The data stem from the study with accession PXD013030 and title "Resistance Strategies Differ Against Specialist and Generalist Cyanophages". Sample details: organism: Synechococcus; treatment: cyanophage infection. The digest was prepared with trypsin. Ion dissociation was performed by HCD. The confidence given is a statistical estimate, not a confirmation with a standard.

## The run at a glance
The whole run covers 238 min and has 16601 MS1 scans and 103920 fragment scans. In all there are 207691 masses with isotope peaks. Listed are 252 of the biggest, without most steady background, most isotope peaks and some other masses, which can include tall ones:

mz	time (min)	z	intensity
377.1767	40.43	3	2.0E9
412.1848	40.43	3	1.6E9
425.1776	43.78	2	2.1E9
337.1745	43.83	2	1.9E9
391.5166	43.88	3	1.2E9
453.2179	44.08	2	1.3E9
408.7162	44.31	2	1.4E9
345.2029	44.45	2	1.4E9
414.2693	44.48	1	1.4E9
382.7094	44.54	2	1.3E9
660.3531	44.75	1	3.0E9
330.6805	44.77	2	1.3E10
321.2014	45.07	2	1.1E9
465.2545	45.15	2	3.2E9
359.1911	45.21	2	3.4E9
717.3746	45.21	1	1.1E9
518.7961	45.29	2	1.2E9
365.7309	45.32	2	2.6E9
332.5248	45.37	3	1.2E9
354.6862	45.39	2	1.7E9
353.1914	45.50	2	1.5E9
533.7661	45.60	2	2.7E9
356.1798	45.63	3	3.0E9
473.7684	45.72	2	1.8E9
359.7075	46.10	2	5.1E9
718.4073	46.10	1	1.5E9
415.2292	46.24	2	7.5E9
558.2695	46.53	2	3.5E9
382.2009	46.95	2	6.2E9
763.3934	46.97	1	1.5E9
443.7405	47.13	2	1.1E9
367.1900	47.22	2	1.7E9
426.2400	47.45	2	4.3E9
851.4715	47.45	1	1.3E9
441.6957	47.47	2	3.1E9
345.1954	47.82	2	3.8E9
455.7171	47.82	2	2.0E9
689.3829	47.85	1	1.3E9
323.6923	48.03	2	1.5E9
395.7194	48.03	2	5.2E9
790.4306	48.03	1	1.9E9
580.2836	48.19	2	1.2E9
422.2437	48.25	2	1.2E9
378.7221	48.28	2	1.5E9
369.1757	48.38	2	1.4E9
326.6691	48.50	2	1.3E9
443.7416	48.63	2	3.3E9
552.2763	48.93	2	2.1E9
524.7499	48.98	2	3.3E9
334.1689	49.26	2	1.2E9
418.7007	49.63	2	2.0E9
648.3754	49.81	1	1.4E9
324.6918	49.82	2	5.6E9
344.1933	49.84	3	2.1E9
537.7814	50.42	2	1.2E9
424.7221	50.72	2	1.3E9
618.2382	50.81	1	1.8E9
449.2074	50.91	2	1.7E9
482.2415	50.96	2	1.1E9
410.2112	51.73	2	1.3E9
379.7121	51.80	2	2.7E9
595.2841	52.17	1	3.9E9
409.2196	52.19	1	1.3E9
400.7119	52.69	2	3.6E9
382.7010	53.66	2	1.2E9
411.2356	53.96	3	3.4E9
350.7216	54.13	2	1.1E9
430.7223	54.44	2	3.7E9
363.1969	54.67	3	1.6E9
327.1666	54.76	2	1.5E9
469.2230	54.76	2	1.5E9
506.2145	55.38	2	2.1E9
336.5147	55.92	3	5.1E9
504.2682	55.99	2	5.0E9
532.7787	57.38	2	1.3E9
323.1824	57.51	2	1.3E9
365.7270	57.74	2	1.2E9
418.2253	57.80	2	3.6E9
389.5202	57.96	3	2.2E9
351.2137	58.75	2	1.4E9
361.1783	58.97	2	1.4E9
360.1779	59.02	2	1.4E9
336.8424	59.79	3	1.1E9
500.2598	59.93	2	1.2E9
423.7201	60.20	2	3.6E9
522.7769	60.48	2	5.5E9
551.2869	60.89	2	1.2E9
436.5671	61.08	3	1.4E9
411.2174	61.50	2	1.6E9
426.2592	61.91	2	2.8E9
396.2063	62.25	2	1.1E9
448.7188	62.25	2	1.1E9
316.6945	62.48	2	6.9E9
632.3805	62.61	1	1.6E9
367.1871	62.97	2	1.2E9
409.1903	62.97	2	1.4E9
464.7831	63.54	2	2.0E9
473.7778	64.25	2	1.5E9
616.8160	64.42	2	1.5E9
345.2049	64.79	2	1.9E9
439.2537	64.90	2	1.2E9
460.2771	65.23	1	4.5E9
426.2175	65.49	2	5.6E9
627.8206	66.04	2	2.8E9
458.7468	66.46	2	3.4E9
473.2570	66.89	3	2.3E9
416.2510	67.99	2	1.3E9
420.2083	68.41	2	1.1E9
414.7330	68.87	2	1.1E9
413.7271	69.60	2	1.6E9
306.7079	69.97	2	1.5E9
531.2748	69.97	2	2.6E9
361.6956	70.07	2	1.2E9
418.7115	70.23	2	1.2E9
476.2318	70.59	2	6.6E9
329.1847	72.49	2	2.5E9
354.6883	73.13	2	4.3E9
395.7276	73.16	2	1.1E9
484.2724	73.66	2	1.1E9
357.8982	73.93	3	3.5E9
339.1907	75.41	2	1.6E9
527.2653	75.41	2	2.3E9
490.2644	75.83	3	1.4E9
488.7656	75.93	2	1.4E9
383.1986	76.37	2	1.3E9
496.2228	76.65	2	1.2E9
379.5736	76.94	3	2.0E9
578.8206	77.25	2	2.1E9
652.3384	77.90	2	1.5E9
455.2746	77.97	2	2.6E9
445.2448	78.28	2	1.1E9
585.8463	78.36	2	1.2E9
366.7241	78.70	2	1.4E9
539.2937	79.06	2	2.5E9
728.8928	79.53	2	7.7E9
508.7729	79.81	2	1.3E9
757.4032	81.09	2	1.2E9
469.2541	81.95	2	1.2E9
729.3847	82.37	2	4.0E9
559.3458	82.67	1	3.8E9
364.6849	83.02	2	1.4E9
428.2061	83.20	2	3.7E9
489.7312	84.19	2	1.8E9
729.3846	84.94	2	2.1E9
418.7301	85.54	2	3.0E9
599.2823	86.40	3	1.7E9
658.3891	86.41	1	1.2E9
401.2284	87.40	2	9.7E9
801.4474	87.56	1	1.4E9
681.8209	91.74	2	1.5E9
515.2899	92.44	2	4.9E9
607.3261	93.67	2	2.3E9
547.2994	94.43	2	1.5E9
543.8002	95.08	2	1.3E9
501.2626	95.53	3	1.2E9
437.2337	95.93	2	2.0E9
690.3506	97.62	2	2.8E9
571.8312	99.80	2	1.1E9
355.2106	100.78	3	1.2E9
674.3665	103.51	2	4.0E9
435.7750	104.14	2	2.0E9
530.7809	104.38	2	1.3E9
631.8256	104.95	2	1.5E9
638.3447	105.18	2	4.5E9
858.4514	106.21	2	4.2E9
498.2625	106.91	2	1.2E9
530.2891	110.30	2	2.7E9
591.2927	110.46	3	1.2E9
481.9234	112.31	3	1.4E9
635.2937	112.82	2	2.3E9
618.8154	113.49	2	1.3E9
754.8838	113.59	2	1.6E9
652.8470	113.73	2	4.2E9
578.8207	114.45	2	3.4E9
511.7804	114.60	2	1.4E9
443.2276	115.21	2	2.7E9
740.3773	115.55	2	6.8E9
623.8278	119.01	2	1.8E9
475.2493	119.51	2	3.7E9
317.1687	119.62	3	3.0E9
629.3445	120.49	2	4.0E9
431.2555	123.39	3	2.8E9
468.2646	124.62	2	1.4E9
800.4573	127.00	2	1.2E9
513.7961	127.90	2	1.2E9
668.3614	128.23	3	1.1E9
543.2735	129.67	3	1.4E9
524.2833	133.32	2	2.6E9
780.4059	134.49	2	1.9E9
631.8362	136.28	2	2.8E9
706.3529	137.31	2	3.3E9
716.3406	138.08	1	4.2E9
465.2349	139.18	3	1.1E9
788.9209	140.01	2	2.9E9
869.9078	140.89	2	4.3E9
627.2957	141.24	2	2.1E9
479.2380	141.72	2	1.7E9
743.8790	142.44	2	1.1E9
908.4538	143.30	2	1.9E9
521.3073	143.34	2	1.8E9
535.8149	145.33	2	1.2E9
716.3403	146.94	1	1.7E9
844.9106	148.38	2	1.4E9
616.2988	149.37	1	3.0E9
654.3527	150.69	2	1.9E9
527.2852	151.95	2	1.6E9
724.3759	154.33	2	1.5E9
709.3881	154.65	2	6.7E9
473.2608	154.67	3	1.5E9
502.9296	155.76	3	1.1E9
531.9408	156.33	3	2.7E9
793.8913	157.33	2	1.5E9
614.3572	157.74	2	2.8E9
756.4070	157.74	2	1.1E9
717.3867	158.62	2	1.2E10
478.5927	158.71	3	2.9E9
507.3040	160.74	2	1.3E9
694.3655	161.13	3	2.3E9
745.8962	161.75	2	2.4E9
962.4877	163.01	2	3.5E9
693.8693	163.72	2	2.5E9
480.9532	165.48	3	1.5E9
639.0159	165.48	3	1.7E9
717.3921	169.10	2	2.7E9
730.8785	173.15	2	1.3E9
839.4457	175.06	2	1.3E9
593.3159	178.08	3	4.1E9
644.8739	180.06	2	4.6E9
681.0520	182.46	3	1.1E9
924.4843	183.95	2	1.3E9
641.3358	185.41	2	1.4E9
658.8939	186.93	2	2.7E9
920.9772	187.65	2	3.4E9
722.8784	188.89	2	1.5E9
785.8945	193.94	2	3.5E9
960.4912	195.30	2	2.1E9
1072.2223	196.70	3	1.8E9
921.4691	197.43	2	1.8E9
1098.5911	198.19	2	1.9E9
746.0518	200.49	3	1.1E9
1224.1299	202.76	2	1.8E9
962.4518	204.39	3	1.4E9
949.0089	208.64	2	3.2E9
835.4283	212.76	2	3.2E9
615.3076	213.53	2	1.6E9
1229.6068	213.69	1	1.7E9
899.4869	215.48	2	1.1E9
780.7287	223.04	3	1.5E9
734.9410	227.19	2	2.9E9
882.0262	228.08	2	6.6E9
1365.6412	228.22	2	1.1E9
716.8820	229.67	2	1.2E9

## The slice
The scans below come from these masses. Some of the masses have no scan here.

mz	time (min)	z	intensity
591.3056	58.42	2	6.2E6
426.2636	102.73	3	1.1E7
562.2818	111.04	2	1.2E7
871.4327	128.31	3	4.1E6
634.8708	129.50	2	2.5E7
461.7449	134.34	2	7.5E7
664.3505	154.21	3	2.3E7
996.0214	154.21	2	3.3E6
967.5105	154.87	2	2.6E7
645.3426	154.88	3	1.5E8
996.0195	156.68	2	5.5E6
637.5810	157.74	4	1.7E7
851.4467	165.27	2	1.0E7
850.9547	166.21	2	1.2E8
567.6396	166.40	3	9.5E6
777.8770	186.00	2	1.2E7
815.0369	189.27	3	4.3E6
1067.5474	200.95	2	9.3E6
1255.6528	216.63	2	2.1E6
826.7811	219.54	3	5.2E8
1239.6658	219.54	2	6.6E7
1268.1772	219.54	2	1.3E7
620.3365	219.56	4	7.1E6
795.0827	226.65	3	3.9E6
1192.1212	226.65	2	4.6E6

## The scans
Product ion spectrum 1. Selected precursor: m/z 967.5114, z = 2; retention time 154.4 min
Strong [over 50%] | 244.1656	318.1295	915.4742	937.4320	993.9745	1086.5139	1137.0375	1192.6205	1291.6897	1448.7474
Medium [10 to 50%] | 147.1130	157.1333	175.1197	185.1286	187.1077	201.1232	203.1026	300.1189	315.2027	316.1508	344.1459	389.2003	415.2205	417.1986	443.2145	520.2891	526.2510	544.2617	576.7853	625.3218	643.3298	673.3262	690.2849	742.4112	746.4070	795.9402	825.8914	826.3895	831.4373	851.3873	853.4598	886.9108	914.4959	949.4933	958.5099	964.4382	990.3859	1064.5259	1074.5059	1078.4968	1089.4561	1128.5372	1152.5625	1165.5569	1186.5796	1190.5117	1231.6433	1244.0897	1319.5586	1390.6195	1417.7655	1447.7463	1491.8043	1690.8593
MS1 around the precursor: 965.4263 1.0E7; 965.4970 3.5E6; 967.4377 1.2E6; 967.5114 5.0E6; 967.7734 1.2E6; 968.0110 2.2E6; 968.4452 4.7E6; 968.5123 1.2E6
Best match: VEDVTVVKDFGTSLEAPK
Probability: 99%
Also possible: nothing close
What each peak is:
y1+	147.1130
y2+	244.1656
y3+	315.2027
y9+	949.4933
y10+	1064.5259
y11+	1192.6205
y12+	1291.6897
y14+	1491.8043
y14++	746.4070
y15++	795.9402
y16++	853.4598
b3+	344.1459
b4+	443.2145
b5+	544.2617
b6+	643.3298
b16+	1690.8593
b5-H2O+	526.2510
b6-H2O+	625.3218
a2+	201.1232
a3+	316.1508
a4+	415.2205
prec-H2O++	958.5099

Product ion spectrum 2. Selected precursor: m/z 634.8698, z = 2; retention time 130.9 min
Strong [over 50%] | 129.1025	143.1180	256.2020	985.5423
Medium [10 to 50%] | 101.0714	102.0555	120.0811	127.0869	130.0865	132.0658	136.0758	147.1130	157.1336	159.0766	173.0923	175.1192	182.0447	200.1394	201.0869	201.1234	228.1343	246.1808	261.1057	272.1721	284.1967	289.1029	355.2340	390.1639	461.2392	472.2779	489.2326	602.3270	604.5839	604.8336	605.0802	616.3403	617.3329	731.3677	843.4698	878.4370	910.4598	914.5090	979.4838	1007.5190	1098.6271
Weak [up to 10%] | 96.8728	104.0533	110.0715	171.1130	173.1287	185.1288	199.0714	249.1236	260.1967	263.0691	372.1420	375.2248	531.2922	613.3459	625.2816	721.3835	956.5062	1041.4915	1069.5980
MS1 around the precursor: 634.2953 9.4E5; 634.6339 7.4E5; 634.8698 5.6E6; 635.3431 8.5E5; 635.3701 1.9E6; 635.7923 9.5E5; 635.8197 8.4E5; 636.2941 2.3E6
Best match: KALAEYYAVLK
Probability: 90%
Also possible: nothing close
What each peak is:
y1+	147.1130
y2+	260.1967
y8+	956.5062
y9+	1069.5980
b2+	200.1394
b8+	910.4598
y1-H2O+	129.1025
y1-NH3+	130.0865
imm(E)	102.0555
imm(Y)	136.0758

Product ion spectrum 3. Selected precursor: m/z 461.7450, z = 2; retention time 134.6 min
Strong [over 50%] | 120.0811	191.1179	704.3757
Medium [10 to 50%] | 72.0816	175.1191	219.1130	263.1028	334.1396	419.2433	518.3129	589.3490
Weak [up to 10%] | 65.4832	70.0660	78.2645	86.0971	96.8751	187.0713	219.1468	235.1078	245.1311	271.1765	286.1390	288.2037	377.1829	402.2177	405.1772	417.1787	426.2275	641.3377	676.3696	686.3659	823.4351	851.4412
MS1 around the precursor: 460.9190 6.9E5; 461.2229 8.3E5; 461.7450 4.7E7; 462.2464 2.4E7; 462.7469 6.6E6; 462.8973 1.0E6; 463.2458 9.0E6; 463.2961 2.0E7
Best match: AFDAVMLR
Probability: 99%
Also possible: nothing close
What each peak is:
y1+	175.1191
y2+	288.2037
y3+	419.2433
y4+	518.3129
y5+	589.3490
y6+	704.3757
y7+	851.4412
y7++	426.2275
b2+	219.1130
b3+	334.1396
b4+	405.1772
y2-NH3+	271.1765
y3-NH3+	402.2177
y6-H2O+	686.3659
a2+	191.1179
a4+	377.1829
int DA	187.0713
int FD-CO	235.1078
int ML	245.1311
int FD	263.1028
int DAV	286.1390
int DAVM	417.1787
imm(V)	72.0816
imm(L/I)	86.0971
imm(F)	120.0811

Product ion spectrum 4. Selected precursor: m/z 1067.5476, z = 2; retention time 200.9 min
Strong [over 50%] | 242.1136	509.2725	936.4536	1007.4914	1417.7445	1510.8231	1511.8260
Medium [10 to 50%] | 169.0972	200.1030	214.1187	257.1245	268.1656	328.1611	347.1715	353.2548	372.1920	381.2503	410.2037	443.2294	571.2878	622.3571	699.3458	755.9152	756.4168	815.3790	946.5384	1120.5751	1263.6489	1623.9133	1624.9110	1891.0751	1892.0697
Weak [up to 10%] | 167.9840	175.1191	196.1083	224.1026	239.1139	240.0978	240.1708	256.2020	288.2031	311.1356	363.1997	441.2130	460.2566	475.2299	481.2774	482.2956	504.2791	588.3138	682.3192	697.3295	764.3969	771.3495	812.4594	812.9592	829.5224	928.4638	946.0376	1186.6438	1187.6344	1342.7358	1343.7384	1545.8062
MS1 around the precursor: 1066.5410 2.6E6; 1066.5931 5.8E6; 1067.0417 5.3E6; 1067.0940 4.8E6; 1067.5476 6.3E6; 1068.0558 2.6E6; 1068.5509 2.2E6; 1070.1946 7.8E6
Best match: DLLDGHQAELLLPAGWNDR at M+1
Probability: 50%
Also possible: nothing close
What each peak is:
y1+	175.1191
y7+	815.3790
y8+	928.4638

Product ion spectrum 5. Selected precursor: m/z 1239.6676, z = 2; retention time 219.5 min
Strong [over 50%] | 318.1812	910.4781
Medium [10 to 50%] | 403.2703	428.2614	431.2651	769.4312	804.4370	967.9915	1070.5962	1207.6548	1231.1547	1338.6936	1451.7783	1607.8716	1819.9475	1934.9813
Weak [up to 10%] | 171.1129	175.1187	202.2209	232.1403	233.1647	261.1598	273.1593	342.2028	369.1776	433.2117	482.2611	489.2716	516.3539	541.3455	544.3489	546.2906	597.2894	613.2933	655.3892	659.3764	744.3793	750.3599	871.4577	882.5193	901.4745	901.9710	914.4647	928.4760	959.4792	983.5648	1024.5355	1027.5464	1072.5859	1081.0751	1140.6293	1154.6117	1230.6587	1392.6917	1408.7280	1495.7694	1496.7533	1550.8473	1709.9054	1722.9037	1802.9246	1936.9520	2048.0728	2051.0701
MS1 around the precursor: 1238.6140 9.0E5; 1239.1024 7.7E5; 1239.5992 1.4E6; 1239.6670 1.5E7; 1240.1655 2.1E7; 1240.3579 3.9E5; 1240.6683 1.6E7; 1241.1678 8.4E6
Best match: GLFIIDPDGVIMHSTINNLPVGR
Probability: 99%
Also possible: nothing close
What each peak is:
y1+	175.1187
y2+	232.1403
y4+	428.2614
y5+	541.3455
y6+	655.3892
y7+	769.4312
y8+	882.5193
y9+	983.5648
y10+	1070.5962
y11+	1207.6548
y12+	1338.6936
y13+	1451.7783
y14+	1550.8473
y15+	1607.8716
y15++	804.4370
y16+	1722.9037
y17+	1819.9475
y17++	910.4781
y18+	1934.9813
y18++	967.9915
y19+	2048.0728
y19++	1024.5355
y20++	1081.0751
y21++	1154.6117
b2+	171.1129
b3+	318.1812
b4+	431.2651
b5+	544.3489
b6+	659.3764
b8+	871.4577
b9+	928.4760
b10+	1027.5464
b11+	1140.6293
b13+	1408.7280
b14+	1495.7694
b16+	1709.9054
b19+	2051.0701
y17-NH3+	1802.9246
y17-H2O++	901.4745
y17-NH3++	901.9710
y18-NH3++	959.4792
a4+	403.2703
a5+	516.3539
prec-H2O++	1230.6587
prec-NH3++	1231.1547
int LF-CO	233.1647
int LF	261.1598
int IID	342.2028
int PDGV	369.1776
int PDGVI	482.2611
int FIID	489.2716

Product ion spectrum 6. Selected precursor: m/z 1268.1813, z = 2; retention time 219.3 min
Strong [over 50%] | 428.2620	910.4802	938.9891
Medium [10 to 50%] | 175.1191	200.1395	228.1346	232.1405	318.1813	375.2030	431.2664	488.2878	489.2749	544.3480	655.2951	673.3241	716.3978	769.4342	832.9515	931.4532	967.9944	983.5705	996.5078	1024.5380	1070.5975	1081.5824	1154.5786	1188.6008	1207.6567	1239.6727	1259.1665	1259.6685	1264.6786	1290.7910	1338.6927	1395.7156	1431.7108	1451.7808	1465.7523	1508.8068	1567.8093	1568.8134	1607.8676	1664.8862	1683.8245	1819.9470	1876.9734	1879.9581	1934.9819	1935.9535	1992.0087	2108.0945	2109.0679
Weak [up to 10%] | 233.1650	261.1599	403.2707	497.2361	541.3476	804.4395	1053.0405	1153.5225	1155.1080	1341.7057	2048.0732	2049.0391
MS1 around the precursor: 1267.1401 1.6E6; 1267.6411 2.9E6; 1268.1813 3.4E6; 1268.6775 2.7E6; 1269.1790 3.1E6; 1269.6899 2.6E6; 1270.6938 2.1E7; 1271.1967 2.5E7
Compared with scan 5, this peptide measures about 57.03 Da heavier. Recurring here: scan 5's y15+, y15++, y17+, y17++, y18+, y18++, y19+ and y19++. Moved by the same mass: that scan's b2+ to 228.1346, b3+ to 375.2030, b4+ to 488.2878, b6+ to 716.3978, b13+ to 1465.7523.
Best match: [+57.0215]-GLFIIDPDGVIMHSTINNLPVGR
Probability: 70%
Also possible: nothing close
What each peak is:
y1+	175.1191
y2+	232.1405
y4+	428.2620
y5+	541.3476
y7+	769.4342
y9+	983.5705
y10+	1070.5975
y11+	1207.6567
y12+	1338.6927
y13+	1451.7808
y15+	1607.8676
y15++	804.4395
y17+	1819.9470
y17++	910.4802
y18+	1934.9819
y18++	967.9944
y19+	2048.0732
y19++	1024.5380
b2+	228.1346
b3+	375.2030
b4+	488.2878
b6+	716.3978
b13+	1465.7523
b19+	2108.0945
a2+	200.1395
prec-H2O++	1259.1665
prec-NH3++	1259.6685
int LF-CO	233.1650
int LF	261.1599
int FIID	489.2749

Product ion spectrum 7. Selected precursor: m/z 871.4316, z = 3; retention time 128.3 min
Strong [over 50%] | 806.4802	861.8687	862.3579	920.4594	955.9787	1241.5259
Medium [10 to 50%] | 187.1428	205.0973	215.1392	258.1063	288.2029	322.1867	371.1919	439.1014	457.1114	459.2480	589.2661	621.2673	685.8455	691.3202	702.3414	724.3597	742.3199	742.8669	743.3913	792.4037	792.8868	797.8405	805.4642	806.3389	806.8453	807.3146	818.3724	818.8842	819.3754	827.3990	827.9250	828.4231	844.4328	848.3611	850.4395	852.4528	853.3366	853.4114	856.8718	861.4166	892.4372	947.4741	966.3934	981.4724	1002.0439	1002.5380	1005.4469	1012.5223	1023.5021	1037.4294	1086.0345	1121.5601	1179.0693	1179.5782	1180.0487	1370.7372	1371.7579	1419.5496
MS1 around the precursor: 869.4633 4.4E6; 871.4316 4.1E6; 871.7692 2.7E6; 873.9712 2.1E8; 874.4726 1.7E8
Best match: AALDAM[+15.9949]LAGQAVNPEQRPSVGC[+57.0215]NVK
Probability: 90%
Also possible: nothing close
What each peak is:
y12++	685.8455
y13++	742.8669
y14++	792.4037
y15++	827.9250
y17++	920.4594
y18++	955.9787
y19++	1012.5223
y20++	1086.0345
y21++	1121.5601
y22++	1179.0693
b4+	371.1919
b6+	589.2661
b7+	702.3414
y18-NH3++	947.4741
y15++ iso1	828.4231
y22++ iso1	1179.5782

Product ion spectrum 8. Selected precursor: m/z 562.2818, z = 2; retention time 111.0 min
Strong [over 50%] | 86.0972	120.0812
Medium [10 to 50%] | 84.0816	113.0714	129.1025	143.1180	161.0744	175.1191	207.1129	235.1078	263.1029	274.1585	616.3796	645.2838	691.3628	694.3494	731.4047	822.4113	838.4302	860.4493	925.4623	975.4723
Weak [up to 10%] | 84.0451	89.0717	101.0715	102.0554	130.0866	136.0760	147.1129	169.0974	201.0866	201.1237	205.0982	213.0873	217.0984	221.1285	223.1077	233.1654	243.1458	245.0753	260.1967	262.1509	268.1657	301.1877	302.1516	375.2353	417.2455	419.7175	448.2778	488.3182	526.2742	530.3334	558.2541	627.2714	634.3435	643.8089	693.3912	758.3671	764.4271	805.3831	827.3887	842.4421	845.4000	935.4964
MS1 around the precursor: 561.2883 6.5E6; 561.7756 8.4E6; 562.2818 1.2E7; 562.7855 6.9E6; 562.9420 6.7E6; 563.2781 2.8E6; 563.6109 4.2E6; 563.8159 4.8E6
Best match: FDEDGALISR at M+1
Probability: 90%
Also possible: nothing close
What each peak is:
y1+	175.1191
y2+	262.1509
y3+	375.2353
y4+	488.3182
y6+	616.3796
y7+	731.4047
y8+	860.4493
y9+	975.4723
b2+	263.1029
y8-H2O+	842.4421
a2+	235.1078
int IS	201.1237
int DE	245.0753
imm(E-H2O)	84.0451
imm(L/I)	86.0972
imm(E)	102.0554
imm(F)	120.0812

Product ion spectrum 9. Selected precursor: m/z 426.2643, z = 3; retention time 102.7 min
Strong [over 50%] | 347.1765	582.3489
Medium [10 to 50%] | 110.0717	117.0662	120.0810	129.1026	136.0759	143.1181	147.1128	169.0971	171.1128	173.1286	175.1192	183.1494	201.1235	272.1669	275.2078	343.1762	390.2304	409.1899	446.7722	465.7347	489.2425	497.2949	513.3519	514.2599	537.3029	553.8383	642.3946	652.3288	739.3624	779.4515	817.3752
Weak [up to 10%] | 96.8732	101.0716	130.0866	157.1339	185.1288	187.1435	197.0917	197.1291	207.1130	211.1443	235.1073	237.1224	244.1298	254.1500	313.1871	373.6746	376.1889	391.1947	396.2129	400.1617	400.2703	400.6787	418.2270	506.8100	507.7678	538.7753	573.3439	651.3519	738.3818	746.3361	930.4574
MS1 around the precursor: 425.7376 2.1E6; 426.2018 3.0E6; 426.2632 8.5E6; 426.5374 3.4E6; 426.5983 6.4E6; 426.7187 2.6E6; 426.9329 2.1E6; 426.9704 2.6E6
Best match: LGLTIHEIKPR
Probability: 99%
Also possible: nothing close
What each peak is:
y1+	175.1192
y3+	400.2703
y4+	513.3519
y5+	642.3946
y6+	779.4515
y6++	390.2304
y7++	446.7722
y8++	497.2949
y9++	553.8383
y10++	582.3489
b2+	171.1128
y5-NH3++	313.1871
y10-H2O++	573.3439
a2+	143.1181
imm(H)	110.0717

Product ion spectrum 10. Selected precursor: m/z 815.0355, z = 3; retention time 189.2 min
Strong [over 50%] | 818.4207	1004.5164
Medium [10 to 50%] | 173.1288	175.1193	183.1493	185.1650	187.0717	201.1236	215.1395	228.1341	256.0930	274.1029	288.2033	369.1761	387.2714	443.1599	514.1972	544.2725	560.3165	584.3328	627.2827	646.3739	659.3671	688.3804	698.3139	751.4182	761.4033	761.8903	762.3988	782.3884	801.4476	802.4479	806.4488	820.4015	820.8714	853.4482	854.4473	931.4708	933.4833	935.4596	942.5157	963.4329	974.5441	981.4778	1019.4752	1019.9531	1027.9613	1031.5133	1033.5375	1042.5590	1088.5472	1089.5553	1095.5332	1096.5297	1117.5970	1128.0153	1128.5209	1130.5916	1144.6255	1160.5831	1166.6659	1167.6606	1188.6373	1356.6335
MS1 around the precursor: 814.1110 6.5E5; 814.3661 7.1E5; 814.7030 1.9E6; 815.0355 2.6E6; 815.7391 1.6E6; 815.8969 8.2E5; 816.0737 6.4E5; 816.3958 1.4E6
Best match: GESLEDVAHM[+15.9949]FNNYGDC[+57.0215]VVLR at M+2
Probability: 95%
Also possible: nothing close
What each peak is:
y1+	175.1193
y2+	288.2033
y3+	387.2714
y5+	646.3739
y6+	761.4033
y7+	818.4207
y8+	981.4778
y9+	1095.5332
y11+	1356.6335
y13++	820.8714
y16++	963.4329
y17++	1027.9613
y19++	1128.0153
b2+	187.0717
b3+	274.1029
b3-H2O+	256.0930
b4-H2O+	369.1761
y9+ iso1	1096.5297
y19++ iso1	1128.5209

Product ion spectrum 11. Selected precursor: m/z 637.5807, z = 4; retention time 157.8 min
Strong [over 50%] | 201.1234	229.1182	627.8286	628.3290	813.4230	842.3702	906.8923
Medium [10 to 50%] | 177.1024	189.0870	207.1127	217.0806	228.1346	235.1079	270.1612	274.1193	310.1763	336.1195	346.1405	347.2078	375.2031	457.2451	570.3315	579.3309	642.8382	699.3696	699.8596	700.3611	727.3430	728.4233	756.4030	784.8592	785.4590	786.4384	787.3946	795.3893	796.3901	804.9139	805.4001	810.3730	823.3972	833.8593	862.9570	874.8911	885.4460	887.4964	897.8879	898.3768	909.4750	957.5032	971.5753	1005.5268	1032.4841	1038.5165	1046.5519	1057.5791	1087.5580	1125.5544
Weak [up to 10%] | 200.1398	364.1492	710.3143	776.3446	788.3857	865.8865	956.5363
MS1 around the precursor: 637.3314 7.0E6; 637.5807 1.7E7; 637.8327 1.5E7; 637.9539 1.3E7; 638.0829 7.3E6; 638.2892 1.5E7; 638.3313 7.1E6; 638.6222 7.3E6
Best match: AVGFYGDLVNINAYHQPGVEAGKK
Probability: 90%
Also possible: nothing close
What each peak is:
y8+	785.4590
y12++	642.8382
y13++	699.8596
y14++	756.4030
y15++	813.4230
y16++	862.9570
y19++	1005.5268
b3+	228.1346
b4+	375.2031
b7+	710.3143
b8+	823.3972
y15-NH3++	804.9139
a3+	200.1398
a4+	347.2078
y13++ iso1	700.3611

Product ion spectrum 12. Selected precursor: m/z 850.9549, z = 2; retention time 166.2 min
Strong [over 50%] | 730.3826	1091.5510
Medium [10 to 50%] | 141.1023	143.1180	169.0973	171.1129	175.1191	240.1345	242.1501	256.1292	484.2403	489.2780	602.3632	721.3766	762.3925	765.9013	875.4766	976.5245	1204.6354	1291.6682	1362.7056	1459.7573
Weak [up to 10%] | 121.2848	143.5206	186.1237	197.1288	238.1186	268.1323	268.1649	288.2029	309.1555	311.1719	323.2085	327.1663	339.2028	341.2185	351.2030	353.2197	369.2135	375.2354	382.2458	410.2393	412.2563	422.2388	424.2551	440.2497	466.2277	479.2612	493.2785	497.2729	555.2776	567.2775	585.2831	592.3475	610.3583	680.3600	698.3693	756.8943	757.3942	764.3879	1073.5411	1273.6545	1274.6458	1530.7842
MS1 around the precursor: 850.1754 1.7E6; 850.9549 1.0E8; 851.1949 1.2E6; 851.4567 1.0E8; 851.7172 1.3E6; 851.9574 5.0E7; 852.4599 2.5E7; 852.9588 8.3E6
Best match: VAAPASLDTLC[+57.0215]INSIR
Probability: 99%
Also possible: nothing close
What each peak is:
y1+	175.1191
y2+	288.2029
y3+	375.2354
y4+	489.2780
y5+	602.3632
y6+	762.3925
y7+	875.4766
y8+	976.5245
y9+	1091.5510
y10+	1204.6354
y11+	1291.6682
y12+	1362.7056
y13+	1459.7573
y13++	730.3826
y14+	1530.7842
y14++	765.9013
b2+	171.1129
b3+	242.1501
b4+	339.2028
b5+	410.2393
b6+	497.2729
b7+	610.3583
y9-H2O+	1073.5411
y11-H2O+	1273.6545
y11-NH3+	1274.6458
y13-H2O++	721.3766
y14-H2O++	756.8943
y14-NH3++	757.3942
b6-H2O+	479.2612
b7-H2O+	592.3475
a2+	143.1180
a5+	382.2458
int AP-CO	141.1023
int AP	169.0973
int PAS-H2O	238.1186
int AAP	240.1345
int PAS	256.1292
int AAPA	311.1719
int APAS	327.1663
int PASL	369.2135
int PASLD	484.2403

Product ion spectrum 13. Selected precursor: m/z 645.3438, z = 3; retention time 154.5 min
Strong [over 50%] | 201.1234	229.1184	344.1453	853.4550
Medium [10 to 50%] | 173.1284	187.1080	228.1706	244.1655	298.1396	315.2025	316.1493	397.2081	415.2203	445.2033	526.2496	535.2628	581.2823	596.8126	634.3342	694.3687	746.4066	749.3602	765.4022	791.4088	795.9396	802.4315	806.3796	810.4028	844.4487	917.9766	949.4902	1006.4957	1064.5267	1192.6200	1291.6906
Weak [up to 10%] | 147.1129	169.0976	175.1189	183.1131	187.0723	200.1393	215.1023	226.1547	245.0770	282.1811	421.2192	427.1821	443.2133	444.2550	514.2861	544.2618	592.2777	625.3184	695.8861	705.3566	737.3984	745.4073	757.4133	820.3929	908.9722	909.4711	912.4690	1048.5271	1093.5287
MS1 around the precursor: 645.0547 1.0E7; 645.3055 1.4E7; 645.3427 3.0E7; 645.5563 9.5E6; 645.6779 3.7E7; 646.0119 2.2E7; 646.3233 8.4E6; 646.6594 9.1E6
Same neutral mass as scan 1, in a different charge state and at about the same time. Recurring here: that scan's y3+, y9+, y10+, y11+, y12+, y14++, y15++ and y16++.
Best match: VEDVTVVKDFGTSLEAPK
Probability: 99%
Also possible: nothing close
What each peak is:
y1+	147.1129
y2+	244.1655
y3+	315.2025
y7+	745.4073
y8+	802.4315
y9+	949.4902
y10+	1064.5267
y11+	1192.6200
y11++	596.8126
y12+	1291.6906
y13++	695.8861
y14++	746.4066
y15++	795.9396
y16++	853.4550
y17++	917.9766
b2+	229.1184
b3+	344.1453
b4+	443.2133
b5+	544.2618
y2-H2O+	226.1547
y14-H2O++	737.3984
y16-H2O++	844.4487
y17-H2O++	908.9722
b5-H2O+	526.2496
b6-H2O+	625.3184
a2+	201.1234
a3+	316.1493
a4+	415.2203
int AP	169.0976
int DV-CO	187.1080
int DV	215.1023
int VK	228.1706
int ED	245.0770
int EAP	298.1396
y17-H2O++ iso1	909.4711

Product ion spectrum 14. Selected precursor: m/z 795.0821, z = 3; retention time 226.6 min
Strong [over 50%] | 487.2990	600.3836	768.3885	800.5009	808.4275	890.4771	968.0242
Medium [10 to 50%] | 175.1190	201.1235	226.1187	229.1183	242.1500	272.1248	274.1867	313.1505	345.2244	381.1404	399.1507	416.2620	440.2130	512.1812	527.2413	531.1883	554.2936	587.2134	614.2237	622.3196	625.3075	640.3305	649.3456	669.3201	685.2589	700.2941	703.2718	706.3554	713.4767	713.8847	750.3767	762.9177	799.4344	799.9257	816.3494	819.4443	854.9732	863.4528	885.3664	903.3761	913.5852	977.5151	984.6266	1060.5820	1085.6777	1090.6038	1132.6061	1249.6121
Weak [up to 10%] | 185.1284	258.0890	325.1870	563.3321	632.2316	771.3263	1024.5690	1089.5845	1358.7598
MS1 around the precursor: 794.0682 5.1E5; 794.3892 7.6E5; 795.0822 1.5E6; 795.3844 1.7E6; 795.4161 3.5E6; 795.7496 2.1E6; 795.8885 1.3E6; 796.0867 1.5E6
Best match: VDPQSLQPC[+57.0215]GSETALSLLAAAVR
Probability: 99%
Also possible: nothing close
What each peak is:
y1+	175.1190
y2+	274.1867
y3+	345.2244
y4+	416.2620
y5+	487.2990
y6+	600.3836
y7+	713.4767
y8+	800.5009
y9+	913.5852
y10+	984.6266
y11+	1085.6777
y14+	1358.7598
y16++	808.4275
b4+	440.2130
b5+	527.2413
b6+	640.3305
b7+	768.3885
y17-H2O++	863.4528
b6-H2O+	622.3196
b7-H2O+	750.3767
int AL	185.1284
int SL	201.1235
int PQ	226.1187
int LQ	242.1500
int PC[+57.0215]	258.0890
int PQS	313.1505
int PC[+57.0215]GSE	531.1883
int PQSLQ	554.2936
int PC[+57.0215]GSET	632.2316

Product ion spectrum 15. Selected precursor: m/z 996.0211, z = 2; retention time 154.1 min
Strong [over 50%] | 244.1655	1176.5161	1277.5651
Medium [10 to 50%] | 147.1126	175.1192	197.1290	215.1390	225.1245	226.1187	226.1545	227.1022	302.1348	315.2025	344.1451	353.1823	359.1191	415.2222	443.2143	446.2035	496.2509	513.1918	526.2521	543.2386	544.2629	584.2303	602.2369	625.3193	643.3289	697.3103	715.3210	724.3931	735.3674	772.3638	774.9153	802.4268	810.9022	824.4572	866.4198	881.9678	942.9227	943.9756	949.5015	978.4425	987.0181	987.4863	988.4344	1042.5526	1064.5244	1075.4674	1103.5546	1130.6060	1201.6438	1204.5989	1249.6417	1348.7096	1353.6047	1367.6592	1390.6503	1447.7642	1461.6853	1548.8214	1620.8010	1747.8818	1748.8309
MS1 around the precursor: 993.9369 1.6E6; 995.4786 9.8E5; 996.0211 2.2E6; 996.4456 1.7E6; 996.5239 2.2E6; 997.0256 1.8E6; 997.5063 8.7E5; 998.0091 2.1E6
Against scan 13, the neutral mass is about 57.02 Da heavier. Shared peaks include that scan's b4+, b5+, y1+, y2+, y3+, y8+, y9+ and y10+. Shifted by that mass, divided by the ion's charge: that scan's y11+ to 1249.6417, y11++ to 625.3193, y12+ to 1348.7096, y13++ to 724.3931, y14++ to 774.9153.
Best match: VEDVTVVK[+57.0215]DFGTSLEAPK
Probability: 90%
Also possible: nothing close
What each peak is:
y1+	147.1126
y2+	244.1655
y3+	315.2025
y8+	802.4268
y9+	949.5015
y10+	1064.5244
y11+	1249.6417
y11++	625.3193
y12+	1348.7096
y13+	1447.7642
y13++	724.3931
y14+	1548.8214
y14++	774.9153
y15++	824.4572
y16++	881.9678
b3+	344.1451
b4+	443.2143
b5+	544.2629
b6+	643.3289
b9+	1042.5526
b16+	1747.8818
y2-H2O+	226.1545
b5-H2O+	526.2521
prec-H2O++	987.0181

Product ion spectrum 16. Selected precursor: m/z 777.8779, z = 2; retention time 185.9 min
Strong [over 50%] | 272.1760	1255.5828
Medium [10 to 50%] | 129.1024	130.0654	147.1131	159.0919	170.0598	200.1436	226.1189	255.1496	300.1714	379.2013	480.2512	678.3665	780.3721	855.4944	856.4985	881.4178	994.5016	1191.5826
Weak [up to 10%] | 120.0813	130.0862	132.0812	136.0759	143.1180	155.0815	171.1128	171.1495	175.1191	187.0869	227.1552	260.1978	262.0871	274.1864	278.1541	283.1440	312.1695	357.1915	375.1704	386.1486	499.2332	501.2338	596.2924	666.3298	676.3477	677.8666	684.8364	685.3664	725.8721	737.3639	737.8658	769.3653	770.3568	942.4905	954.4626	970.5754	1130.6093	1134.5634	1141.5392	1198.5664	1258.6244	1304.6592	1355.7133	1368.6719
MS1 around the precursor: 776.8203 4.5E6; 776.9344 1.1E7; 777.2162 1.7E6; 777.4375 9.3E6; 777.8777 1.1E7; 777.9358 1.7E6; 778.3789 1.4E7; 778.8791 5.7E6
Best match: WLGGM[+15.9949]LTNWTTMK
Probability: 99%
Also possible: nothing close
What each peak is:
y1+	147.1131
y2+	278.1541
y3+	379.2013
y4+	480.2512
y5+	666.3298
y6+	780.3721
y7+	881.4178
y8+	994.5016
y9+	1141.5392
y10+	1198.5664
y11+	1255.5828
y12+	1368.6719
y12++	684.8364
b2+	300.1714
b3+	357.1915
y1-H2O+	129.1024
y1-NH3+	130.0862
y10-CH4SO+	1134.5634
y11-CH4SO+	1191.5826
a2+	272.1760
prec-NH3++	769.3653
int LG-CO	143.1180
int LG	171.1128
int GGM[+15.9949]	262.0871
int LGGM[+15.9949]	375.1704
imm(W)	159.0919

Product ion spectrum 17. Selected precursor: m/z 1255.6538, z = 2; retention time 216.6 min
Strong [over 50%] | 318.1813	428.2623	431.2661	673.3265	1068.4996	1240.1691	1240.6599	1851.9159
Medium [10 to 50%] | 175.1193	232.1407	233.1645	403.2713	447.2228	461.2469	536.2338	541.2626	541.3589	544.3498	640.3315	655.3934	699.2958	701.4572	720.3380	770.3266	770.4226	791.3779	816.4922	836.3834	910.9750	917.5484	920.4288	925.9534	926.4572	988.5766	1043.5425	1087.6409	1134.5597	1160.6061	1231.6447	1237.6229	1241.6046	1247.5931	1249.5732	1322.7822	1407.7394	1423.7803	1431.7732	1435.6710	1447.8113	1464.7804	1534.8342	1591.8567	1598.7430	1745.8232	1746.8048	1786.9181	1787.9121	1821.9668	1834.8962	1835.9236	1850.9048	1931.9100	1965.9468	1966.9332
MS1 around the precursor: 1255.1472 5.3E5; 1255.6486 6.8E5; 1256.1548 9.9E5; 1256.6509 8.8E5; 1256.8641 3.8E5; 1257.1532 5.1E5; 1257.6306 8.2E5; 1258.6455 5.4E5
Best match: no confident match

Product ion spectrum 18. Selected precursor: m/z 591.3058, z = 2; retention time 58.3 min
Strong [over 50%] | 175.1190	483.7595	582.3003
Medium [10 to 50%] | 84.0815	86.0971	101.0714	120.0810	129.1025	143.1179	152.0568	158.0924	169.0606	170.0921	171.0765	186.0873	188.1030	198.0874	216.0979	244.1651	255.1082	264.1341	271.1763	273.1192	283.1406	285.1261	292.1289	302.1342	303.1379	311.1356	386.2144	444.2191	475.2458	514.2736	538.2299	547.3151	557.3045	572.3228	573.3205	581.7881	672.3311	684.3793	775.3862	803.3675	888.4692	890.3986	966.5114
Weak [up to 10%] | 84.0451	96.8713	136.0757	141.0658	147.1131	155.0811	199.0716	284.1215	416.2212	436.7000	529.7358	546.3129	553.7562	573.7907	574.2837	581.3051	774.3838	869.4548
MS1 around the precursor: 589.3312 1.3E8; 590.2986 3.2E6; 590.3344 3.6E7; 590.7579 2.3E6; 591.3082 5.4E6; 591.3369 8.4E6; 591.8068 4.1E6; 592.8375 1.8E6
Best match: QSPGQGLQPNR
Probability: 99%
Also possible: nothing close
What each peak is:
y1+	175.1190
y3+	386.2144
y4+	514.2736
y6+	684.3793
y8+	869.4548
y9+	966.5114
y9++	483.7595
b2+	216.0979
y1-NH3+	158.0924
y9-NH3++	475.2458
b2-H2O+	198.0874
b2-NH3+	199.0716
b6-NH3+	538.2299
a1+	101.0714
a2+	188.1030
prec-H2O++	582.3003
int PG	155.0811
int GQ	186.0873
int PGQ	283.1406
int PGQGLQ	581.3051
imm(Q-NH3)	84.0451
imm(L/I)	86.0971

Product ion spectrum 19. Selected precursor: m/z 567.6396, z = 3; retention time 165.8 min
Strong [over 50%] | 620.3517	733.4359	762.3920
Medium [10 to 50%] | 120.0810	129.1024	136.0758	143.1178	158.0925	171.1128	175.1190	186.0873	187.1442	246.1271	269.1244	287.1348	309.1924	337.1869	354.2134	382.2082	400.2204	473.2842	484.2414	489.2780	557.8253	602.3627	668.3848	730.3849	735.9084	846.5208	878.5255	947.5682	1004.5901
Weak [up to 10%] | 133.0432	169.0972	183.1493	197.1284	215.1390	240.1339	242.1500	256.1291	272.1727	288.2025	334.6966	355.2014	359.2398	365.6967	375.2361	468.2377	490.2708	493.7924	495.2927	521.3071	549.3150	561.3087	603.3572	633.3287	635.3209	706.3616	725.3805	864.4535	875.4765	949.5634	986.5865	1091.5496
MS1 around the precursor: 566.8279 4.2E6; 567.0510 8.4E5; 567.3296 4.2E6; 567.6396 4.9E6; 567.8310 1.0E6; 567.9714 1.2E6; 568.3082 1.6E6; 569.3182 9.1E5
Same neutral mass as scan 12, at another charge and at about the same time. The peaks in common include that scan's y2+, y3+, y4+, y5+, y6+, y7+, y9+ and y13++.
Best match: VAAPASLDTLC[+57.0215]INSIR
Probability: 99%
Also possible: nothing close
What each peak is:
y1+	175.1190
y2+	288.2025
y3+	375.2361
y4+	489.2780
y5+	602.3627
y6+	762.3920
y7+	875.4765
y9+	1091.5496
y13++	730.3849
b2+	171.1128
b3+	242.1500
b8+	725.3805
y1-NH3+	158.0925
a2+	143.1178
int AAP	240.1339
int PAS	256.1291
int PASLD	484.2414
imm(C(cam))	133.0432

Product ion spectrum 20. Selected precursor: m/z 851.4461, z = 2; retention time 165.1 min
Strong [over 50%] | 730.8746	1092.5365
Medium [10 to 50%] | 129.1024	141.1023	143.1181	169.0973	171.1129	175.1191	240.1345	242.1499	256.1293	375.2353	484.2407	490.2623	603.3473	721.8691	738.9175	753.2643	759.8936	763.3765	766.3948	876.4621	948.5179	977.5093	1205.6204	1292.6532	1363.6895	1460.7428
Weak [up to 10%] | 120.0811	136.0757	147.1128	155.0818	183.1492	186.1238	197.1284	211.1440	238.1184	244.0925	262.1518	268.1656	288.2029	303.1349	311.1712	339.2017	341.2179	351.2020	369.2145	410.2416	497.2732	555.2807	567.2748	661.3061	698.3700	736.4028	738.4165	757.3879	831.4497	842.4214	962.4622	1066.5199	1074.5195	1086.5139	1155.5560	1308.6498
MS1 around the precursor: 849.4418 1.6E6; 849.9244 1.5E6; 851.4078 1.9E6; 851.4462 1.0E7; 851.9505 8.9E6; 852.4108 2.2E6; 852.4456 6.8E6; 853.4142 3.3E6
Compared with scan 19, the neutral mass is about 0.98 Da heavier. The peaks in common include that scan's b2+, b3+, y1+, y2+ and y3+. Moved by the same mass: scan 19's y4+ to 490.2623, y5+ to 603.3473, y6+ to 763.3765, y7+ to 876.4621, y9+ to 1092.5365.
Best match: VAAPASLDTLC[+57.0215]IN[+0.9840]SIR
Probability: 99%
Also possible: nothing close
What each peak is:
y1+	175.1191
y2+	288.2029
y3+	375.2353
y4+	490.2623
y5+	603.3473
y6+	763.3765
y7+	876.4621
y8+	977.5093
y9+	1092.5365
y10+	1205.6204
y11+	1292.6532
y12+	1363.6895
y13+	1460.7428
y13++	730.8746
y14++	766.3948
b2+	171.1129
b3+	242.1499
b4+	339.2017
b5+	410.2416
b6+	497.2732
y9-H2O+	1074.5195
y13-H2O++	721.8691
y14-H2O++	757.3879
a2+	143.1181
int AP-CO	141.1023
int AP	169.0973
int PAS-H2O	238.1184
int AAP	240.1345
int PAS	256.1293
int AAPA	311.1712
int PASL	369.2145
int PASLD	484.2407

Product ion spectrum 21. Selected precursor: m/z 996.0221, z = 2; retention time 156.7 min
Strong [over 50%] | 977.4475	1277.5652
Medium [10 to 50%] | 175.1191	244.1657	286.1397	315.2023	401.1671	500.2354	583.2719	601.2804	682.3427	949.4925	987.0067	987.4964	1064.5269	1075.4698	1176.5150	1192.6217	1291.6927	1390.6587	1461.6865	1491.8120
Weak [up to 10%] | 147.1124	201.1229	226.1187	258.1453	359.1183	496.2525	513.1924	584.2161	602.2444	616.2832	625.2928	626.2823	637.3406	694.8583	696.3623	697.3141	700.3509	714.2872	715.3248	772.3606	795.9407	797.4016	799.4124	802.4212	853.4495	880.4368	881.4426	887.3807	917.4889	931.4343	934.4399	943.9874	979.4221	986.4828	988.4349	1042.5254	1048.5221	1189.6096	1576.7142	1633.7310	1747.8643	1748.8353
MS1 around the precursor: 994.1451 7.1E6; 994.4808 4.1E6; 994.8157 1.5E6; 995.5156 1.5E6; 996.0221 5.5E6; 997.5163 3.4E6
The same precursor as scan 15, but 3 min later. A modification may sit on another residue here, which would move the fragments between the two sites. Shared peaks include scan 15's b16+, y1+, y2+, y3+, y8+, y9+ and y10+.
Best match: [+57.0215]-VEDVTVVKDFGTSLEAPK
Probability: 60%
Also possible: VE[+57.0215]DVTVVKDFGTSLEAPK [10%]
The fragments leave the site open.
What each peak is (first sequence):
y1+	147.1124
y2+	244.1657
y3+	315.2023
y8+	802.4212
y9+	949.4925
y10+	1064.5269
y11+	1192.6217
y12+	1291.6927
y14+	1491.8120
y15++	795.9407
y16++	853.4495
b2+	286.1397
b3+	401.1671
b4+	500.2354
b5+	601.2804
b6+	700.3509
b7+	799.4124
b10+	1189.6096
b16+	1747.8643
y12-H2O++	637.3406
b5-H2O+	583.2719
b6-H2O+	682.3427
a2+	258.1453
prec-H2O++	987.0067
prec-NH3++	987.4964

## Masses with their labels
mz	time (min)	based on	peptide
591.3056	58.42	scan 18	QSPGQGLQPNR
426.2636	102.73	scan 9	LGLTIHEIKPR
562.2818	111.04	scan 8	FDEDGALISR at M+1
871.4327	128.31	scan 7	AALDAM[+15.9949]LAGQAVNPEQRPSVGC[+57.0215]NVK
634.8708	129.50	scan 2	KALAEYYAVLK
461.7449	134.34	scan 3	AFDAVMLR
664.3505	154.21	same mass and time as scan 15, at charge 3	VEDVTVVK[+57.0215]DFGTSLEAPK
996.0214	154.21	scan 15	VEDVTVVK[+57.0215]DFGTSLEAPK
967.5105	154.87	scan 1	VEDVTVVKDFGTSLEAPK
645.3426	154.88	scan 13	VEDVTVVKDFGTSLEAPK
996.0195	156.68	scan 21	[+57.0215]-VEDVTVVKDFGTSLEAPK (uncertain)
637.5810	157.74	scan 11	AVGFYGDLVNINAYHQPGVEAGKK
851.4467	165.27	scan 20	VAAPASLDTLC[+57.0215]IN[+0.9840]SIR
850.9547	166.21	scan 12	VAAPASLDTLC[+57.0215]INSIR
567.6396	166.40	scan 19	VAAPASLDTLC[+57.0215]INSIR
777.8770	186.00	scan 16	WLGGM[+15.9949]LTNWTTMK
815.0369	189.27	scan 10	GESLEDVAHM[+15.9949]FNNYGDC[+57.0215]VVLR at M+2
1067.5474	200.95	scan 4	DLLDGHQAELLLPAGWNDR at M+1 (only a guess)
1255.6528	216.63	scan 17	unassigned
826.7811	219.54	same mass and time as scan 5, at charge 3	GLFIIDPDGVIMHSTINNLPVGR
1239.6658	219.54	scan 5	GLFIIDPDGVIMHSTINNLPVGR
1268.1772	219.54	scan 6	[+57.0215]-GLFIIDPDGVIMHSTINNLPVGR (uncertain)
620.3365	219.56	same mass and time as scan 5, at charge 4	GLFIIDPDGVIMHSTINNLPVGR
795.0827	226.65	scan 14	VDPQSLQPC[+57.0215]GSETALSLLAAAVR
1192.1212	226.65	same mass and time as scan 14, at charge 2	VDPQSLQPC[+57.0215]GSETALSLLAAAVR